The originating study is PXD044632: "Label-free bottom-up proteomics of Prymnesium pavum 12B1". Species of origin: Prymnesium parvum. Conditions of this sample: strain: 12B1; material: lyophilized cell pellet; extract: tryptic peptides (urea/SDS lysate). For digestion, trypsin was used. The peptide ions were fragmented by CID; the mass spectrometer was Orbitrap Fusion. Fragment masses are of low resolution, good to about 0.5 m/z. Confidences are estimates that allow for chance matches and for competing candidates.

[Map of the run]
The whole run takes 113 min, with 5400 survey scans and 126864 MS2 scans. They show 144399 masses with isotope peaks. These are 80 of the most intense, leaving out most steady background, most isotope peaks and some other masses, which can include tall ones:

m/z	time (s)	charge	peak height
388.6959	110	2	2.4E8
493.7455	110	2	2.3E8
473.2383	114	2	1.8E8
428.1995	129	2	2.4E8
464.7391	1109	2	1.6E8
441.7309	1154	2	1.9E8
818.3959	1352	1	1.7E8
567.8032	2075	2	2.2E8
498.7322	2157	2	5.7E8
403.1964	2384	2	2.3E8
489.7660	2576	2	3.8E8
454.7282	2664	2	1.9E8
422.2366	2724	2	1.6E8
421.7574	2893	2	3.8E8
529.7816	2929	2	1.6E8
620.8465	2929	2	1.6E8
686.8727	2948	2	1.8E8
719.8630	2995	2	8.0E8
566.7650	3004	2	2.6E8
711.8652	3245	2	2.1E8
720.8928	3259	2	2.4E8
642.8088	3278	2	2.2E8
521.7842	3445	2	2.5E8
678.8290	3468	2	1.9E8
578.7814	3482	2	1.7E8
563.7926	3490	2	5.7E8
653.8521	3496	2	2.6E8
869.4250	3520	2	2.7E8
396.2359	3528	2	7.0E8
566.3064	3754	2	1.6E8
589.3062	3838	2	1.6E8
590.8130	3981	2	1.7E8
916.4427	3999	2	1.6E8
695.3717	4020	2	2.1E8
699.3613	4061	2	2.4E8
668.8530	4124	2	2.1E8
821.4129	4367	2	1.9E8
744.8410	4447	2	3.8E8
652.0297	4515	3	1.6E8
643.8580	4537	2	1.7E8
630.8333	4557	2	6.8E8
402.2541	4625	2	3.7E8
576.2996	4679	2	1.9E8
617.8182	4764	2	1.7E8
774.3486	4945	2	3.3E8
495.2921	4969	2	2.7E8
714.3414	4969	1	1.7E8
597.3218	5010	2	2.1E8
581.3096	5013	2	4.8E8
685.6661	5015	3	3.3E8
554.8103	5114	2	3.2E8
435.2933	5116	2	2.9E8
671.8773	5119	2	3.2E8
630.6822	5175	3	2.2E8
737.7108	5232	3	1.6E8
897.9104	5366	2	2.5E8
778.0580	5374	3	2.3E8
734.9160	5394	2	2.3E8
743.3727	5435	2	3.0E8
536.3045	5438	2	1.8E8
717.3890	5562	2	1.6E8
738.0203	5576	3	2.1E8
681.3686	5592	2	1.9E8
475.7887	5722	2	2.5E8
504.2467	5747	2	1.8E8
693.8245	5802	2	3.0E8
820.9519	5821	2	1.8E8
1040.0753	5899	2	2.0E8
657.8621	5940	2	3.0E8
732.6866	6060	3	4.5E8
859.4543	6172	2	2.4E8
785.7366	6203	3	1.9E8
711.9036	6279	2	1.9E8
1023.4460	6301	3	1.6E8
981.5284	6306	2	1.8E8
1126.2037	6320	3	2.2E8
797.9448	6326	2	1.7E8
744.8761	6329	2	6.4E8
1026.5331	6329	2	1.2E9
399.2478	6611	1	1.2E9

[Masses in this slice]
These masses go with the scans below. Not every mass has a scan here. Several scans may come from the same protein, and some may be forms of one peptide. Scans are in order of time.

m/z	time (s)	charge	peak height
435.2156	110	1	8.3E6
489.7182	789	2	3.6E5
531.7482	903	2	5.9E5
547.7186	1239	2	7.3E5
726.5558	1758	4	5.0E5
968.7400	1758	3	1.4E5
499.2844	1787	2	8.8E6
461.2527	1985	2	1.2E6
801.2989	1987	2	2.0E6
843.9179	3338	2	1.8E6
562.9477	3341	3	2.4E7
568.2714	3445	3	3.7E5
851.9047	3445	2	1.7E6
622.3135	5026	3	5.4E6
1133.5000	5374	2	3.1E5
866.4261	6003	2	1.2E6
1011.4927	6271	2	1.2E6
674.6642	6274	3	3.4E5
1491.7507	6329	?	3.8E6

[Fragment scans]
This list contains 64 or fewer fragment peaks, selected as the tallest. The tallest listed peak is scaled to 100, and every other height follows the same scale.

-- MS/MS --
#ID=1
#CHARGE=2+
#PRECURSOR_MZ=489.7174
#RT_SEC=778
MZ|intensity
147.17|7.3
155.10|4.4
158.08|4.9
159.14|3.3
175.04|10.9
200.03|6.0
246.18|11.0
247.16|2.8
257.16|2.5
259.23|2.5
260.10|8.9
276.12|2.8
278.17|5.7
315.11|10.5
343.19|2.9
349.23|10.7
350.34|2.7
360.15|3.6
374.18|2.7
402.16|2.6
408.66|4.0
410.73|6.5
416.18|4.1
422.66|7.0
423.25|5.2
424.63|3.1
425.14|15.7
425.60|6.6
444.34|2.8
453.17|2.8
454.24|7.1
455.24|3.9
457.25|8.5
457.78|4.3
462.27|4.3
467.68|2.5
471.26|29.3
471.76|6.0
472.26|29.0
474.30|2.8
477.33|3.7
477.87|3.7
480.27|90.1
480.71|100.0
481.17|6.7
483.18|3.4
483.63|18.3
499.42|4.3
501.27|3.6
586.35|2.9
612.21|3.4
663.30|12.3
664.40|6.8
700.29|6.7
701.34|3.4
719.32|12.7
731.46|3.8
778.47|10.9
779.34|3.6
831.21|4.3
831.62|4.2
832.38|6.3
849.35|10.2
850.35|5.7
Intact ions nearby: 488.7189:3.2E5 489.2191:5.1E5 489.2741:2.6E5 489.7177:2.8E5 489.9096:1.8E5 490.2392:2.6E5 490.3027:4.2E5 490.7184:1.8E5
Marked peaks: 147.17 (y1) | 278.17 (y2) | 349.23 (y3) | 477.33 (y4) | 663.30 (y6) | 778.47 (y7) | 849.35 (y8) | 425.14 (y8(2+)) | 200.03 (b3) | 315.11 (b4) | 501.27 (b6) | 700.29 (b8) | 260.10 (y2-H2O) | 832.38 (y8-NH3) | 483.18 (b6-H2O) | 612.21 (b7-NH3) | 480.71 (prec-H2O(2+)) | 350.34 (y3 M+1) | 664.40 (y6 M+1) | 701.34 (b8 M+1) | 779.34 (y7 M+1) | 850.35 (y8 M+1)
Proposed sequence: GAADGEQAMK as its M+1 isotope
Confidence: very likely, 90%
Source protein: alpha-galactosidase (AB1Y20_004529, A0AB34IWG7)

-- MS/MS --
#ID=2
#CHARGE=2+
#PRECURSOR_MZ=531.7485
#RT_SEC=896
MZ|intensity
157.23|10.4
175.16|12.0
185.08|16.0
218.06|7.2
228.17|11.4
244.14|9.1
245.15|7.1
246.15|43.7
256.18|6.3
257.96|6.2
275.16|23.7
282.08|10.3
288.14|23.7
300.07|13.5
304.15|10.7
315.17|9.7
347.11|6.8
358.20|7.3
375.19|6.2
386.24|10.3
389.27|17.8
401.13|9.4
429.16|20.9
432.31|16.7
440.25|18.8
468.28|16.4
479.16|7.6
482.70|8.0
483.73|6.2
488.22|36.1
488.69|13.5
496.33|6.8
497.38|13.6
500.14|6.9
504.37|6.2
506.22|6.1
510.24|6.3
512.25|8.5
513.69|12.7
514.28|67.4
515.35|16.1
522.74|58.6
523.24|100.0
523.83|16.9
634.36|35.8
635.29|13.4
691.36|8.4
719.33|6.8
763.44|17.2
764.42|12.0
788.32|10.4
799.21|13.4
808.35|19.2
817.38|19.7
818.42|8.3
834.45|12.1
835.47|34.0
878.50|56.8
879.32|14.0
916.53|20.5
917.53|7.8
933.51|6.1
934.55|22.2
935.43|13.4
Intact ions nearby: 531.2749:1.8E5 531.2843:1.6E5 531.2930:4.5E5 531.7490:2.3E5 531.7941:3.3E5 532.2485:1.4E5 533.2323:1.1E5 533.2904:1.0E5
Marked peaks: 246.15 (y2) | 375.19 (y3) | 432.31 (y4) | 634.36 (y6) | 763.44 (y7) | 878.50 (y8) | 488.22 (y9(2+)) | 185.08 (b2) | 300.07 (b3) | 429.16 (b4) | 817.38 (b8) | 916.53 (b9) | 228.17 (y2-H2O) | 358.20 (y3-NH3) | 282.08 (b3-H2O) | 512.25 (b5-H2O) | 157.23 (a2) | 401.13 (a4) | 522.74 (prec-H2O(2+)) | 635.29 (y6 M+1) | 818.42 (b8 M+1) | 879.32 (y8 M+1) | 917.53 (b9 M+1)
Proposed sequence: SPDETTGEVK
Confidence: near certain, 99%
Source protein: alpha-galactosidase (AB1Y20_004529, A0AB34IWG7)

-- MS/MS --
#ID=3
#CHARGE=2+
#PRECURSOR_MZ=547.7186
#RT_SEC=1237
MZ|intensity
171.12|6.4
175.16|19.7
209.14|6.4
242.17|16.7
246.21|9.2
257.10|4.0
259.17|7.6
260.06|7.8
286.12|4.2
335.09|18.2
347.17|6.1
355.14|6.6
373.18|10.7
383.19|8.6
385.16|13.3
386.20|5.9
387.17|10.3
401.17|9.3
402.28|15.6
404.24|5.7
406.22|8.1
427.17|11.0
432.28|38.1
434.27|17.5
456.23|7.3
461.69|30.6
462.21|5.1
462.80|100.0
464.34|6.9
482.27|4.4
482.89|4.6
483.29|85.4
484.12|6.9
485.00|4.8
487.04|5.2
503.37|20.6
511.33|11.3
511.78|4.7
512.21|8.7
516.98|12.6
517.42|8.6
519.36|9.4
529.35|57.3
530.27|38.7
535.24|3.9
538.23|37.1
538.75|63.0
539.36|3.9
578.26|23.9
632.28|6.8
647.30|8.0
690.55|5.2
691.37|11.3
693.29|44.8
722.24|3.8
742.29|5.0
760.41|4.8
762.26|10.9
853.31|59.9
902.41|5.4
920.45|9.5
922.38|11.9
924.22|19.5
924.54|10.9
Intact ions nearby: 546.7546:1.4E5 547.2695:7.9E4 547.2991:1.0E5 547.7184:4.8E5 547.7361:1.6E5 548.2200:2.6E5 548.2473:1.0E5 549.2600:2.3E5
Marked peaks: 175.16 (y1) | 335.09 (y2) | 406.22 (y3) | 578.26 (y5) | 693.29 (y6) | 347.17 (y6(2+)) | 853.31 (y7) | 427.17 (y7(2+)) | 924.22 (y8) | 462.80 (y8(2+)) | 519.36 (y9(2+)) | 171.12 (b2) | 242.17 (b3) | 402.28 (b4) | 632.28 (b6) | 760.41 (b8) | 920.45 (b9) | 742.29 (b8-H2O) | 902.41 (b9-H2O) | 538.75 (prec-H2O(2+))
Proposed sequence: GLAC[Carbamidomethyl]DDGAC[Carbamidomethyl]R
Confidence: near certain, 99%
Source protein: Glycosyltransferase family 92 protein (AB1Y20_001939, A0AB34J7M9)

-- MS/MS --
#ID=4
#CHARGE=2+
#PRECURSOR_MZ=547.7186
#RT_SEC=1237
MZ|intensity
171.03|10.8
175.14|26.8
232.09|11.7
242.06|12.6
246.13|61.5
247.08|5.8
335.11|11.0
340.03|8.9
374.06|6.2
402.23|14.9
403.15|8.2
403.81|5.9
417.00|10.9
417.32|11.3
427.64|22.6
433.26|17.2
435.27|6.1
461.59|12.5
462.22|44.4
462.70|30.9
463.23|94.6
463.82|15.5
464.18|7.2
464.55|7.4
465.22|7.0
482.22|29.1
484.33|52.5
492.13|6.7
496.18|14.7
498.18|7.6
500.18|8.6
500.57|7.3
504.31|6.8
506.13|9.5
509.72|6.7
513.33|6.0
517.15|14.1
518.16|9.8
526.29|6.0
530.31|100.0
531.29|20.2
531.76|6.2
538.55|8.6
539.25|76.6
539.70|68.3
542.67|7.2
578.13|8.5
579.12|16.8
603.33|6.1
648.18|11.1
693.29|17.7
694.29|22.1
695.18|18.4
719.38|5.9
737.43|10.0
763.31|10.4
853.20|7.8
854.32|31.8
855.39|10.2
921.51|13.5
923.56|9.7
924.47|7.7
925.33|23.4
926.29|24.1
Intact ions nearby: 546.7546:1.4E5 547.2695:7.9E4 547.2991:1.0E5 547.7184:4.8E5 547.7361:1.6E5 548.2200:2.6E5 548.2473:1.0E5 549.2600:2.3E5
The same precursor as scan 3 and at about the same time. Recurring here: that scan's b3, b4, y1, y2, y5, y6, y7 and y8(2+).
Marked peaks: 175.14 (y1) | 335.11 (y2) | 463.23 (y4) | 578.13 (y5) | 693.29 (y6) | 853.20 (y7) | 462.70 (y8(2+)) | 171.03 (b2) | 242.06 (b3) | 402.23 (b4) | 517.15 (b5) | 539.70 (prec-NH3(2+))
Proposed sequence: GLAC[Carbamidomethyl]DDGAC[Carbamidomethyl]R
Confidence: near certain, 99%
Source protein: Glycosyltransferase family 92 protein (AB1Y20_001939, A0AB34J7M9)

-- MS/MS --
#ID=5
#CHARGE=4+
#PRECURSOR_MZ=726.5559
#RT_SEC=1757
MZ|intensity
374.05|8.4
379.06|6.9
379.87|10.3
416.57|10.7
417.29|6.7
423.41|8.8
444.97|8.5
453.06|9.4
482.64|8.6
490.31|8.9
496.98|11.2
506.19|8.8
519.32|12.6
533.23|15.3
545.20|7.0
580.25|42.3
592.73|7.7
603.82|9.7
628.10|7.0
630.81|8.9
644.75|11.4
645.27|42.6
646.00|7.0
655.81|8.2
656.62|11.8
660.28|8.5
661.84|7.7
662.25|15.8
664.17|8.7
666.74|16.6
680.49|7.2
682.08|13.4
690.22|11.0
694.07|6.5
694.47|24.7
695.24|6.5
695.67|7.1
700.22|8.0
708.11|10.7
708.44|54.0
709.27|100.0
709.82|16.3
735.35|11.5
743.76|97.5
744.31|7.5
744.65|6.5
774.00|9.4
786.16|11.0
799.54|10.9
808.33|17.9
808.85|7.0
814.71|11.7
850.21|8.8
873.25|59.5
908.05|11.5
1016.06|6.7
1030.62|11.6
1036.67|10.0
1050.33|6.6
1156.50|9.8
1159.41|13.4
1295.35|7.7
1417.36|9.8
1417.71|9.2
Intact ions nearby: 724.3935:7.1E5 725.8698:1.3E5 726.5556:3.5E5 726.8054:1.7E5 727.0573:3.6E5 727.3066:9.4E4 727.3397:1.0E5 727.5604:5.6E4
Marked peaks: 519.32 (y5) | 690.22 (y7) | 545.20 (y11(2+)) | 660.28 (y13(2+)) | 743.76 (y15(2+)) | 808.33 (y16(2+)) | 873.25 (y17(2+)) | 786.16 (b7) | 1159.41 (b10) | 580.25 (b10(2+)) | 644.75 (b11(2+)) | 1417.36 (b12) | 709.27 (b12(2+)) | 850.21 (b15(2+)) | 908.05 (b16(2+)) | 799.54 (y16-H2O(2+)) | 1050.33 (y20-H2O(2+))
Proposed sequence: RGEQEADDEEEEPANDDKGVGNGESAR
Confidence: near certain, 99%
Source protein: Pinin/SDK/MemA protein domain-containing protein (AB1Y20_021376, A0AB34JIH7)

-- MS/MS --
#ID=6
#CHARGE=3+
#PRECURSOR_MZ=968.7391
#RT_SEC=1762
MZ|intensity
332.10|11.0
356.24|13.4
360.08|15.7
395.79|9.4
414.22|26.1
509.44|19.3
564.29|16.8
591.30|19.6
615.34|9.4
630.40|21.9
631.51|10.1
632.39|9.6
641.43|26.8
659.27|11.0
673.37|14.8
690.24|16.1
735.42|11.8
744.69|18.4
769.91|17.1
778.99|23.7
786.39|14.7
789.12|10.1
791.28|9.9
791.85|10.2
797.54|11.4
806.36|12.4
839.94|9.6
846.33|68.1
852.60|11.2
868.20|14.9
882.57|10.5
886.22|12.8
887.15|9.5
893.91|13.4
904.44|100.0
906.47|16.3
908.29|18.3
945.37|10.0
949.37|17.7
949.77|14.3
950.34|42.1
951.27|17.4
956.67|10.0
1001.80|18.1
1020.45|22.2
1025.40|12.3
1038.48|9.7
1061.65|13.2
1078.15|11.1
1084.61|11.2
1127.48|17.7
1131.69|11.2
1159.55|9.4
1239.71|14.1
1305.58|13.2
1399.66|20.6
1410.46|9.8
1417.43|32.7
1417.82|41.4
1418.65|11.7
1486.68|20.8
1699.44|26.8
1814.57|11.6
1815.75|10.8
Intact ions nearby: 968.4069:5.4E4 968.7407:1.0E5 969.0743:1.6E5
Marked peaks: 690.24 (y7) | 846.33 (y9) | 1486.68 (y15) | 1001.80 (y19(2+)) | 786.39 (b7) | 1417.43 (b12) | 1814.57 (b16) | 908.29 (b16(2+)) | 1020.45 (b18-H2O(2+)) | 904.44 (b26-H2O(3+)) | 1815.75 (b16 M+1)
Proposed sequence: RGEQEADDEEEEPANDDKGVGNGESAR as its M+1 isotope
Confidence: very likely, 90%
Source protein: Pinin/SDK/MemA protein domain-containing protein (AB1Y20_021376, A0AB34JIH7)

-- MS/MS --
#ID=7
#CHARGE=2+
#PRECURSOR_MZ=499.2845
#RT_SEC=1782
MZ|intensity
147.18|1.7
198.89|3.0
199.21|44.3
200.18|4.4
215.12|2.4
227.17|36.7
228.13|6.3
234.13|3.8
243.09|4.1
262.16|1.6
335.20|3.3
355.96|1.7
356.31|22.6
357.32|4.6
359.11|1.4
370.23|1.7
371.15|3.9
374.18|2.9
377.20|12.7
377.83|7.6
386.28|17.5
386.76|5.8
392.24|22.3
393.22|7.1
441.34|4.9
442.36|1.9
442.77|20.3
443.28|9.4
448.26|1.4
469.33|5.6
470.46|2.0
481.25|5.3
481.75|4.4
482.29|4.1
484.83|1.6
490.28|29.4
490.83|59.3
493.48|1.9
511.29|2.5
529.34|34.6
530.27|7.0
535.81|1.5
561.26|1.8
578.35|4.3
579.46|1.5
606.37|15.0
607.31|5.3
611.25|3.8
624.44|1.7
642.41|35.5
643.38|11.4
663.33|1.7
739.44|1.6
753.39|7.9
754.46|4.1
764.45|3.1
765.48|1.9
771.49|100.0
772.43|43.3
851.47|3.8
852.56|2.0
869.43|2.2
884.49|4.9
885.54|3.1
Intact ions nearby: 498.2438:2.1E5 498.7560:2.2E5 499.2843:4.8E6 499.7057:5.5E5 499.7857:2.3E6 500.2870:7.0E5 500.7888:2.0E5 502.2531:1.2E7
Marked peaks: 147.18 (y1) | 234.13 (y2) | 335.20 (y3) | 392.24 (y4) | 529.34 (y5) | 642.41 (y6) | 771.49 (y7) | 386.28 (y7(2+)) | 884.49 (y8) | 442.77 (y8(2+)) | 227.17 (b2) | 356.31 (b3) | 469.33 (b4) | 606.37 (b5) | 764.45 (b7) | 851.47 (b8) | 374.18 (y4-H2O) | 511.29 (y5-H2O) | 753.39 (y7-H2O) | 377.20 (y7-H2O(2+)) | 199.21 (a2) | 441.34 (a4) | 578.35 (a5) | 490.28 (prec-H2O(2+)) | 357.32 (b3 M+1) | 393.22 (y4 M+1) | 470.46 (b4 M+1) | 530.27 (y5 M+1) | 607.31 (b5 M+1) | 643.38 (y6 M+1) | 765.48 (b7 M+1) | 772.43 (y7 M+1) | 852.56 (b8 M+1) | 885.54 (y8 M+1)
Proposed sequence: LLEIHGTSK
Confidence: near certain, 99%
Source protein: Small ribosomal subunit protein eS1 (AB1Y20_008454, A0AB34IT31)

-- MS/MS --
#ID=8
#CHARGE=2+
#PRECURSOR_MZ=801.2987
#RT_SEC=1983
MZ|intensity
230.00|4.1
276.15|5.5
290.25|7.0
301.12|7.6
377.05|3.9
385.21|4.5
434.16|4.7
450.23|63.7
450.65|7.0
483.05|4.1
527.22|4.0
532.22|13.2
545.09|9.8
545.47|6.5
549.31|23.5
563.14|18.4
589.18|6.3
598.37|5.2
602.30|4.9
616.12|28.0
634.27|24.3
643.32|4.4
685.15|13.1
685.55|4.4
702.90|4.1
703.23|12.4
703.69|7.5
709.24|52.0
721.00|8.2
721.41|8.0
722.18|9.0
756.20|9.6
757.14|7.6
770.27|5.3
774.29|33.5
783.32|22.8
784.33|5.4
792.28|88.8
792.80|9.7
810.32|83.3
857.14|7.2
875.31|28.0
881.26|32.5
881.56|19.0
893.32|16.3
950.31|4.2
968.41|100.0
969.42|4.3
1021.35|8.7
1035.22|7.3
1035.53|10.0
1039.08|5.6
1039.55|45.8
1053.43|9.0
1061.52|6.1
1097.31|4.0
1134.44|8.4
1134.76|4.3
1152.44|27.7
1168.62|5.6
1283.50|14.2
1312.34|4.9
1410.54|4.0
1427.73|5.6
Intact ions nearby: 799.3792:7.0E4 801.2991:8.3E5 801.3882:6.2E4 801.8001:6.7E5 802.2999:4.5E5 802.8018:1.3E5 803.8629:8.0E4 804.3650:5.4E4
Marked peaks: 290.25 (y2) | 450.23 (y3) | 549.31 (y4) | 709.24 (y5) | 810.32 (y6) | 881.26 (y7) | 968.41 (y8) | 1039.55 (y9) | 1168.62 (y10) | 1283.50 (y11) | 722.18 (y12(2+)) | 434.16 (b4) | 563.14 (b5) | 634.27 (b6) | 893.32 (b9) | 1053.43 (b10) | 1152.44 (b11) | 1312.34 (b12) | 532.22 (y4-NH3) | 950.31 (y8-H2O) | 1021.35 (y9-H2O) | 301.12 (b3-H2O) | 545.09 (b5-H2O) | 616.12 (b6-H2O) | 703.23 (b7-H2O) | 774.29 (b8-H2O) | 875.31 (b9-H2O) | 1134.44 (b11-H2O) | 969.42 (y8 M+1)
Proposed sequence: GTC[Carbamidomethyl]DEASATC[Carbamidomethyl]VC[Carbamidomethyl]DR
Confidence: near certain, 99%
Source protein: EGF-like domain-containing protein (AB1Y20_014902, A0AB34JWU2)

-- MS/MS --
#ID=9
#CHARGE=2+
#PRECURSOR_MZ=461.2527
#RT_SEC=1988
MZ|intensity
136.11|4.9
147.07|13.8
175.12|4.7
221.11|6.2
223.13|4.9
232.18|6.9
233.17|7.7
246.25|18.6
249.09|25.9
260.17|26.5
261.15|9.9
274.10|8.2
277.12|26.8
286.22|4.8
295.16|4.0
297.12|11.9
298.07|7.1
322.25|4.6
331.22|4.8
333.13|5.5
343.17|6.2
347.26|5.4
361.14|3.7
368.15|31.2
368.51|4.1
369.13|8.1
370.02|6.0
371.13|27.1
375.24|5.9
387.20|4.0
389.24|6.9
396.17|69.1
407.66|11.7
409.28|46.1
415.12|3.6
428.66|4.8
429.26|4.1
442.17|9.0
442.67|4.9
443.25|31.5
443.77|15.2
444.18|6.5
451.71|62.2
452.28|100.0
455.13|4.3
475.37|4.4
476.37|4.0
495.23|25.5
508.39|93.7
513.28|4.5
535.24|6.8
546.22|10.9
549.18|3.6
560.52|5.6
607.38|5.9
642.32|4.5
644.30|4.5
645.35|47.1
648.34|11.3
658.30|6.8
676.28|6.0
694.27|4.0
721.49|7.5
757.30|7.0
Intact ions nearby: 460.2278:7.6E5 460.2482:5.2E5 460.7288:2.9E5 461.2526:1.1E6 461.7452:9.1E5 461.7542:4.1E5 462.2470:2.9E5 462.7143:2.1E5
Marked peaks: 147.07 (y1) | 246.25 (y2) | 409.28 (y3) | 508.39 (y4) | 607.38 (y5) | 721.49 (y6) | 513.28 (b5) | 676.28 (b6) | 297.12 (b3-H2O) | 396.17 (b4-H2O) | 495.23 (b5-H2O) | 658.30 (b6-H2O) | 648.34 (a6) | 452.28 (prec-H2O(2+)) | 136.11 (immonium Y)
Proposed sequence: EANVVYVK
Confidence: near certain, 99%
Source protein: alpha-galactosidase (AB1Y20_004529, A0AB34IWG7)

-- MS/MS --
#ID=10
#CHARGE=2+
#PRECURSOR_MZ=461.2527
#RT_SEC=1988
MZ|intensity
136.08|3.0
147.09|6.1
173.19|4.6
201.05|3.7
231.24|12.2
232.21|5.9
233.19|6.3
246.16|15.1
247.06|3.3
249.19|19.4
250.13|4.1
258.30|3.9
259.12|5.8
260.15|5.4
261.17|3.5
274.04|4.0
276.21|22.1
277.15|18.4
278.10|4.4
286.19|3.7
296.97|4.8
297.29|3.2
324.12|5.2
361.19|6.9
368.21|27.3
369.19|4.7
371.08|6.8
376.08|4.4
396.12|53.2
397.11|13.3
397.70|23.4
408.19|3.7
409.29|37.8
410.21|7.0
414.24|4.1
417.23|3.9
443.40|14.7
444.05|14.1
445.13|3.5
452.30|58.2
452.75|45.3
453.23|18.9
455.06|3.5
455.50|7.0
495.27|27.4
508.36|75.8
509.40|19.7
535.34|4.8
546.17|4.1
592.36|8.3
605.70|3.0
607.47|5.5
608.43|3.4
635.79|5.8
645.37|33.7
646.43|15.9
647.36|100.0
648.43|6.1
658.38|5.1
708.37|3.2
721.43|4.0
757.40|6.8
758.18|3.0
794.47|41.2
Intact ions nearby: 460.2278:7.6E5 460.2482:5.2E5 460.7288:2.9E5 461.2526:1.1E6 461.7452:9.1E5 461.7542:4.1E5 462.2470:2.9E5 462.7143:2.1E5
Same precursor as scan 9 and at about the same time. Shared peaks include that scan's y1, y2, y3, y4, y5 and y6.
Marked peaks: 147.09 (y1) | 246.16 (y2) | 409.29 (y3) | 508.36 (y4) | 607.47 (y5) | 721.43 (y6) | 201.05 (b2) | 414.24 (b4) | 297.29 (b3-H2O) | 495.27 (b5-H2O) | 658.38 (b6-H2O) | 757.40 (b7-H2O) | 173.19 (a2) | 452.30 (prec-H2O(2+)) | 136.08 (immonium Y) | 410.21 (y3 M+1) | 509.40 (y4 M+1)
Proposed sequence: EANVVYVK
Confidence: near certain, 99%
Source protein: alpha-galactosidase (AB1Y20_004529, A0AB34IWG7)

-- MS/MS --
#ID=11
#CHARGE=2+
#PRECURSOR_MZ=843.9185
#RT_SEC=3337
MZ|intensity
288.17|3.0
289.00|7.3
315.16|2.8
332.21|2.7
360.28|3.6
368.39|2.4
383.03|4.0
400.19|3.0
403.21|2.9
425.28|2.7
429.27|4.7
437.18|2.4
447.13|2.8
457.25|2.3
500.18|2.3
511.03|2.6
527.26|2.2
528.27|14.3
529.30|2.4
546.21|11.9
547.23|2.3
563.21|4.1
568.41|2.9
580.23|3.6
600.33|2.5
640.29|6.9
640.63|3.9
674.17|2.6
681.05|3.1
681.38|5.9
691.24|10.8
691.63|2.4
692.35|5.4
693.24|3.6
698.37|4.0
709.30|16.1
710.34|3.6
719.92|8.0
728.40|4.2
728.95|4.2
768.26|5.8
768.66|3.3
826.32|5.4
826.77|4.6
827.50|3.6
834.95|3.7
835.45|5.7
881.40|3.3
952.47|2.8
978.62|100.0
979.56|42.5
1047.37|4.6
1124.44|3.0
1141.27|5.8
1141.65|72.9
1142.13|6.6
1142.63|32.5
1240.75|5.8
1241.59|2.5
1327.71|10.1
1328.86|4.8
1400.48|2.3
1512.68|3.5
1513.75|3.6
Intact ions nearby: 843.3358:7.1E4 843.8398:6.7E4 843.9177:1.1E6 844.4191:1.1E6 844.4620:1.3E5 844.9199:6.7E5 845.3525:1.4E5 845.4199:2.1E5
Marked peaks: 288.17 (y2) | 425.28 (y3) | 640.29 (y5) | 768.26 (y6) | 881.40 (y7) | 978.62 (y8) | 1141.65 (y9) | 1240.75 (y10) | 1327.71 (y11) | 728.40 (y12(2+)) | 360.28 (b3) | 447.13 (b4) | 546.21 (b5) | 709.30 (b6) | 1047.37 (b9) | 1512.68 (b13) | 429.27 (b4-H2O) | 528.27 (b5-H2O) | 691.24 (b6-H2O) | 332.21 (a3) | 681.38 (a6) | 834.95 (prec-H2O(2+)) | 547.23 (b5 M+1) | 710.34 (b6 M+1) | 979.56 (y8 M+1) | 1241.59 (y10 M+1) | 1328.86 (y11 M+1) | 1513.75 (b13 M+1)
Proposed sequence: AC[Carbamidomethyl]QSVYPLQNTHIR
Confidence: near certain, 99%
Source protein: Small ribosomal subunit protein eS1 (AB1Y20_008454, A0AB34IT31)

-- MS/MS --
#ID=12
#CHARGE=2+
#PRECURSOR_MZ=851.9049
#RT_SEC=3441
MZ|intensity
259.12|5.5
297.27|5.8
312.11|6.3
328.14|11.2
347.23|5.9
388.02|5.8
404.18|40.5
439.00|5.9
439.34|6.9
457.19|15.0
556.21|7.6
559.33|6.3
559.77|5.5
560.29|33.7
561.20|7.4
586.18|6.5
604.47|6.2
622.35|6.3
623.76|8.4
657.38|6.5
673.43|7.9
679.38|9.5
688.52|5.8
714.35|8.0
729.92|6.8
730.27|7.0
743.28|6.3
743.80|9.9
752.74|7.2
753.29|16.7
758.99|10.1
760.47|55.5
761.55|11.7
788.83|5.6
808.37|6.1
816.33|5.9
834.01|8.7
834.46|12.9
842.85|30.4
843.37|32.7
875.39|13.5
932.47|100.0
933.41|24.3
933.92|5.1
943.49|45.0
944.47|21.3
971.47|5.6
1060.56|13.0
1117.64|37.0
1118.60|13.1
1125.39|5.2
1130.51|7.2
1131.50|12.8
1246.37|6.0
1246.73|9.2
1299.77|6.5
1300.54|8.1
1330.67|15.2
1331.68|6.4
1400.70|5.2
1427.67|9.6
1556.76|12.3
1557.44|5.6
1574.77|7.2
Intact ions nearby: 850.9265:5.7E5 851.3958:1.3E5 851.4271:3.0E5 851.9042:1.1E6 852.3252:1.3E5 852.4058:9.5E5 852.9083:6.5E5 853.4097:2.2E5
Marked peaks: 347.23 (y3) | 404.18 (y4) | 560.29 (y6) | 673.43 (y7) | 760.47 (y8) | 875.39 (y9) | 932.47 (y10) | 1060.56 (y11) | 1117.64 (y12) | 559.33 (y12(2+)) | 1246.73 (y13) | 623.76 (y13(2+)) | 688.52 (y14(2+)) | 328.14 (b3) | 457.19 (b4) | 586.18 (b5) | 943.49 (b9) | 1299.77 (b13) | 1427.67 (b15) | 714.35 (b15(2+)) | 1556.76 (b16) | 259.12 (y2-NH3) | 743.80 (y15-H2O(2+)) | 753.29 (b7-H2O) | 1125.39 (b11-H2O) | 843.37 (prec-H2O(2+)) | 561.20 (y6 M+1) | 761.55 (y8 M+1) | 933.41 (y10 M+1) | 944.47 (b9 M+1) | 1118.60 (y12 M+1)
Proposed sequence: [Formyl]-VAEEEGKGDSLGVGAEK
Confidence: very likely, 85%
Source protein: Small ribosomal subunit protein eS1 (AB1Y20_008454, A0AB34IT31)

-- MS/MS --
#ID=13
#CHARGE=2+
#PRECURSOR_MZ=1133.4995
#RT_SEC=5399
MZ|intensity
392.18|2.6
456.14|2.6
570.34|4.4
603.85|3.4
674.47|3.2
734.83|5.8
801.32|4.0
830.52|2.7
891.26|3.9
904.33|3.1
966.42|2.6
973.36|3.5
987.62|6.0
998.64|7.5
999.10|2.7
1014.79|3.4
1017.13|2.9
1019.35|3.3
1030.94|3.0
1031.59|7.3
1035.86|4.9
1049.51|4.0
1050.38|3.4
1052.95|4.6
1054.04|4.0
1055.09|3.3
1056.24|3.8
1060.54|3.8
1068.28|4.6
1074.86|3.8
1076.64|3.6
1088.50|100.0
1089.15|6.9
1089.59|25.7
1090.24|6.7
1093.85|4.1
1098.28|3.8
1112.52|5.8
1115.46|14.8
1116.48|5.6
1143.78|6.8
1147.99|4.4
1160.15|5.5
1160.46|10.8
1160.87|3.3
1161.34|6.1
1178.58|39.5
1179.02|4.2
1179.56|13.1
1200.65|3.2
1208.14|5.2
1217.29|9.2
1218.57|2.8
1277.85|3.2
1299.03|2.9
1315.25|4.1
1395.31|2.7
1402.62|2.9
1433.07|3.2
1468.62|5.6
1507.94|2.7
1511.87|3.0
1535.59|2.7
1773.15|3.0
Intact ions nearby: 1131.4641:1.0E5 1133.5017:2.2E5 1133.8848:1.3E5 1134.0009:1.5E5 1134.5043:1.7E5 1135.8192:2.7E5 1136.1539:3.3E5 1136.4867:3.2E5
Marked peaks: 1088.50 (y10) | 1217.29 (y11) | 1049.51 (b10) | 1178.58 (b11) | 973.36 (y9-H2O) | 1200.65 (y11-NH3) | 1160.46 (b11-H2O) | 1050.38 (b10 M+1)
Proposed sequence: GFTGVSC[Carbamidomethyl]NLLEPPC[Carbamidomethyl]PASC[Carbamidomethyl]SGR
Confidence: toss-up, 60%
Source protein: EGF-like domain-containing protein (AB1Y20_014902, A0AB34JWU2), if the peptide is right

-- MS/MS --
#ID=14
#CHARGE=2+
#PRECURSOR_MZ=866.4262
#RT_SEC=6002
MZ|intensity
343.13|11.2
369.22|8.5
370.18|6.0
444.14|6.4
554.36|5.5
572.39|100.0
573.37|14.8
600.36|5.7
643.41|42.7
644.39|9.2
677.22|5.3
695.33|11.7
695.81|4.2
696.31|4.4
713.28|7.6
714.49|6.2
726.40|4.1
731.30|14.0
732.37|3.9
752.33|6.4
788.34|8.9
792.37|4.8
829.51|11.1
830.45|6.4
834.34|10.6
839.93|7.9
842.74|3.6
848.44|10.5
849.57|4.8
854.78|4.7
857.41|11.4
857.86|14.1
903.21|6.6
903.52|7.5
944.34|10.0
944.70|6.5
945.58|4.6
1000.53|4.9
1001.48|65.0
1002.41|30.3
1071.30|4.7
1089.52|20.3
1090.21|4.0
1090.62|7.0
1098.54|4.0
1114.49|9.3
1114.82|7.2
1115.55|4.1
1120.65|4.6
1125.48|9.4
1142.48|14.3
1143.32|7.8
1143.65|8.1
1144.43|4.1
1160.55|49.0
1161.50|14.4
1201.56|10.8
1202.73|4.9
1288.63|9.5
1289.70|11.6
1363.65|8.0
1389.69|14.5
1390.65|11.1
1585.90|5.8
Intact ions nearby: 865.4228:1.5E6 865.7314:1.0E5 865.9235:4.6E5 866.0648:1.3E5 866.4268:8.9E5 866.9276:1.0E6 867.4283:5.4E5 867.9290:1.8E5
Marked peaks: 572.39 (y5) | 643.41 (y6) | 829.51 (y7) | 944.34 (y8) | 1001.48 (y9) | 1114.49 (y10) | 1201.56 (y11) | 1288.63 (y12) | 1389.69 (y13) | 695.33 (y13(2+)) | 343.13 (b3) | 444.14 (b4) | 731.30 (b7) | 788.34 (b8) | 903.52 (b9) | 1089.52 (b10) | 1160.55 (b11) | 1585.90 (b15) | 554.36 (y5-H2O) | 600.36 (b6-H2O) | 713.28 (b7-H2O) | 1142.48 (b11-H2O) | 857.41 (prec-H2O(2+)) | 573.37 (y5 M+1) | 644.39 (y6 M+1) | 732.37 (b7 M+1) | 830.45 (y7 M+1) | 1002.41 (y9 M+1) | 1143.32 (b11-H2O M+1) | 1161.50 (b11 M+1) | 1202.73 (y11 M+1) | 1390.65 (y13 M+1)
Proposed sequence: NDITSSLGDWAPNTLK
Confidence: near certain, 99%
Source protein: alpha-galactosidase (AB1Y20_004529, A0AB34IWG7)

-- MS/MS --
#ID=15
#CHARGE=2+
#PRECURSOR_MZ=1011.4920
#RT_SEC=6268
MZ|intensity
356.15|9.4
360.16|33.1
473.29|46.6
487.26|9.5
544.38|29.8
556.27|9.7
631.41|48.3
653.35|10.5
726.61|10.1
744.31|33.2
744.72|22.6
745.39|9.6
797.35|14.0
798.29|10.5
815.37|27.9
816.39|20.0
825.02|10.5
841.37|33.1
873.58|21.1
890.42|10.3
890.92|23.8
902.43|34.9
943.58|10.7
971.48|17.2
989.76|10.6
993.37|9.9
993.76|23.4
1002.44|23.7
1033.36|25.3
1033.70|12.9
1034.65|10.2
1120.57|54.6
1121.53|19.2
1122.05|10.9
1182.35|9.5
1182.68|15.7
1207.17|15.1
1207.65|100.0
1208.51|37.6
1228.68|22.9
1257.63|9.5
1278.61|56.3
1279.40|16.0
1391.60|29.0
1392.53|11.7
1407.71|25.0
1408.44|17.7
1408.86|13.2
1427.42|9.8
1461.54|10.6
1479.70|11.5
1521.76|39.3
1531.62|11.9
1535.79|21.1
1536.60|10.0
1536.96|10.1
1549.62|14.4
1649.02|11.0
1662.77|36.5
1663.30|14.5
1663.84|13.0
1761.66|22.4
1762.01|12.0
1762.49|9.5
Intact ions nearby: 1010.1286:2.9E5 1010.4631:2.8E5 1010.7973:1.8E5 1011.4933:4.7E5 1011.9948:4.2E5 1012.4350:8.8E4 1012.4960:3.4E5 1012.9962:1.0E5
Marked peaks: 360.16 (y3) | 473.29 (y4) | 544.38 (y5) | 631.41 (y6) | 873.58 (y8) | 1120.57 (y10) | 1207.65 (y11) | 1278.61 (y12) | 1407.71 (y13) | 1535.79 (y14) | 825.02 (y15(2+)) | 890.92 (y16(2+)) | 487.26 (b4) | 744.31 (b6) | 815.37 (b7) | 902.43 (b8) | 1391.60 (b12) | 1549.62 (b14) | 1662.77 (b15) | 356.15 (b3-H2O) | 797.35 (b7-H2O) | 971.48 (b9-H2O) | 1461.54 (b13-NH3) | 1531.62 (b14-H2O) | 1002.44 (prec-H2O(2+)) | 1121.53 (y10 M+1) | 1208.51 (y11 M+1) | 1392.53 (b12 M+1) | 1536.60 (y14 M+1)
Proposed sequence: EIMLQEASSC[Carbamidomethyl]ELSALVNK
Confidence: near certain, 99%
Source protein: Small ribosomal subunit protein eS1 (AB1Y20_008454, A0AB34IT31)

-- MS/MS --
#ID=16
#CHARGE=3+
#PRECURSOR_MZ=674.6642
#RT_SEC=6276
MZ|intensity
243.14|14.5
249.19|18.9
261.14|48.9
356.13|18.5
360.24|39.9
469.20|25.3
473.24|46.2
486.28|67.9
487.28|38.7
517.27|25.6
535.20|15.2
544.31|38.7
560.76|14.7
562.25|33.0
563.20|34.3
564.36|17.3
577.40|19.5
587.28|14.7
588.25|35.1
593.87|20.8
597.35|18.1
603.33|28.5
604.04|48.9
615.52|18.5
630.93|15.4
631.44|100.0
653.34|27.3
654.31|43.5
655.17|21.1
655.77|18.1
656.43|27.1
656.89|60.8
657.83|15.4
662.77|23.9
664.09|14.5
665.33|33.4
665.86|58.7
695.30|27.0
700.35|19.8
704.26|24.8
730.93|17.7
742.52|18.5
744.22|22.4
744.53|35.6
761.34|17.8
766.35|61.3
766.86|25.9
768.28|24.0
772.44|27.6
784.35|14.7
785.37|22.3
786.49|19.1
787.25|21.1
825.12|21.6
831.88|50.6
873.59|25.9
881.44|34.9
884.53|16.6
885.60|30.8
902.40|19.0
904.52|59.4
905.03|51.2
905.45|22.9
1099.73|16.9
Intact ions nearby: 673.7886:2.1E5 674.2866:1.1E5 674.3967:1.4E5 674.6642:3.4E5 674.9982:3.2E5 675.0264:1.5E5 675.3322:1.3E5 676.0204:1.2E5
The same neutral mass as scan 15, at another charge and at about the same time. Recurring here: scan 15's b8, y3, y4, y5, y6, y8 and y15(2+).
Marked peaks: 261.14 (y2) | 360.24 (y3) | 473.24 (y4) | 544.31 (y5) | 631.44 (y6) | 744.53 (y7) | 873.59 (y8) | 517.27 (y9(2+)) | 560.76 (y10(2+)) | 704.26 (y13(2+)) | 768.28 (y14(2+)) | 825.12 (y15(2+)) | 243.14 (b2) | 902.40 (b8) | 831.88 (b15(2+)) | 881.44 (b16(2+)) | 356.13 (b3-H2O) | 469.20 (b4-H2O) | 597.35 (b5-H2O) | 486.28 (b9-H2O(2+)) | 730.93 (b13-H2O(2+)) | 766.35 (b14-H2O(2+)) | 630.93 (b11-H2O(2+) or y12-H2O(2+))
Proposed sequence: EIMLQEASSC[Carbamidomethyl]ELSALVNK
Confidence: near certain, 99%
Source protein: Small ribosomal subunit protein eS1 (AB1Y20_008454, A0AB34IT31)

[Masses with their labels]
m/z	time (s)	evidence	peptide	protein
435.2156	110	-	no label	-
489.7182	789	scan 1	GAADGEQAMK as its M+1 isotope	alpha-galactosidase (A0AB34IWG7)
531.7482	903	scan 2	SPDETTGEVK	alpha-galactosidase (A0AB34IWG7)
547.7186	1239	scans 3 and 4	GLAC[Carbamidomethyl]DDGAC[Carbamidomethyl]R	Glycosyltransferase family 92 protein (A0AB34J7M9)
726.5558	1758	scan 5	RGEQEADDEEEEPANDDKGVGNGESAR	Pinin/SDK/MemA protein domain-containing protein (A0AB34JIH7)
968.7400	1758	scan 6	RGEQEADDEEEEPANDDKGVGNGESAR as its M+1 isotope	Pinin/SDK/MemA protein domain-containing protein (A0AB34JIH7)
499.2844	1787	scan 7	LLEIHGTSK	Small ribosomal subunit protein eS1 (A0AB34IT31)
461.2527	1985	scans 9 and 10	EANVVYVK	alpha-galactosidase (A0AB34IWG7)
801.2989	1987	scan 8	GTC[Carbamidomethyl]DEASATC[Carbamidomethyl]VC[Carbamidomethyl]DR	EGF-like domain-containing protein (A0AB34JWU2)
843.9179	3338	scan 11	AC[Carbamidomethyl]QSVYPLQNTHIR	Small ribosomal subunit protein eS1 (A0AB34IT31)
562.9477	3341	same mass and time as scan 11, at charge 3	AC[Carbamidomethyl]QSVYPLQNTHIR	Small ribosomal subunit protein eS1 (A0AB34IT31)
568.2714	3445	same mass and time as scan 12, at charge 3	[Formyl]-VAEEEGKGDSLGVGAEK	Small ribosomal subunit protein eS1 (A0AB34IT31)
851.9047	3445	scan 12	[Formyl]-VAEEEGKGDSLGVGAEK	Small ribosomal subunit protein eS1 (A0AB34IT31)
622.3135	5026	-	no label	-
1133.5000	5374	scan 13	GFTGVSC[Carbamidomethyl]NLLEPPC[Carbamidomethyl]PASC[Carbamidomethyl]SGR (uncertain)	EGF-like domain-containing protein (A0AB34JWU2), if the peptide is right
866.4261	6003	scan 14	NDITSSLGDWAPNTLK	alpha-galactosidase (A0AB34IWG7)
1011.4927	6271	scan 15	EIMLQEASSC[Carbamidomethyl]ELSALVNK	Small ribosomal subunit protein eS1 (A0AB34IT31)
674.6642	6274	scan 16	EIMLQEASSC[Carbamidomethyl]ELSALVNK	Small ribosomal subunit protein eS1 (A0AB34IT31)
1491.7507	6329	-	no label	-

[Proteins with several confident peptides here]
- Scans 1, 2, 9, 10 and 14: 4 peptides of alpha-galactosidase (AB1Y20_004529, A0AB34IWG7). These scans cover residues 110-119, 336-345, 594-609 and 689-696 of its 989 residues.
- Scans 7, 11, 12, 15 and 16: 4 peptides of Small ribosomal subunit protein eS1 (AB1Y20_008454, A0AB34IT31). These scans cover residues 170-187, 200-213, 228-236 and 245-261 of its 270 residues.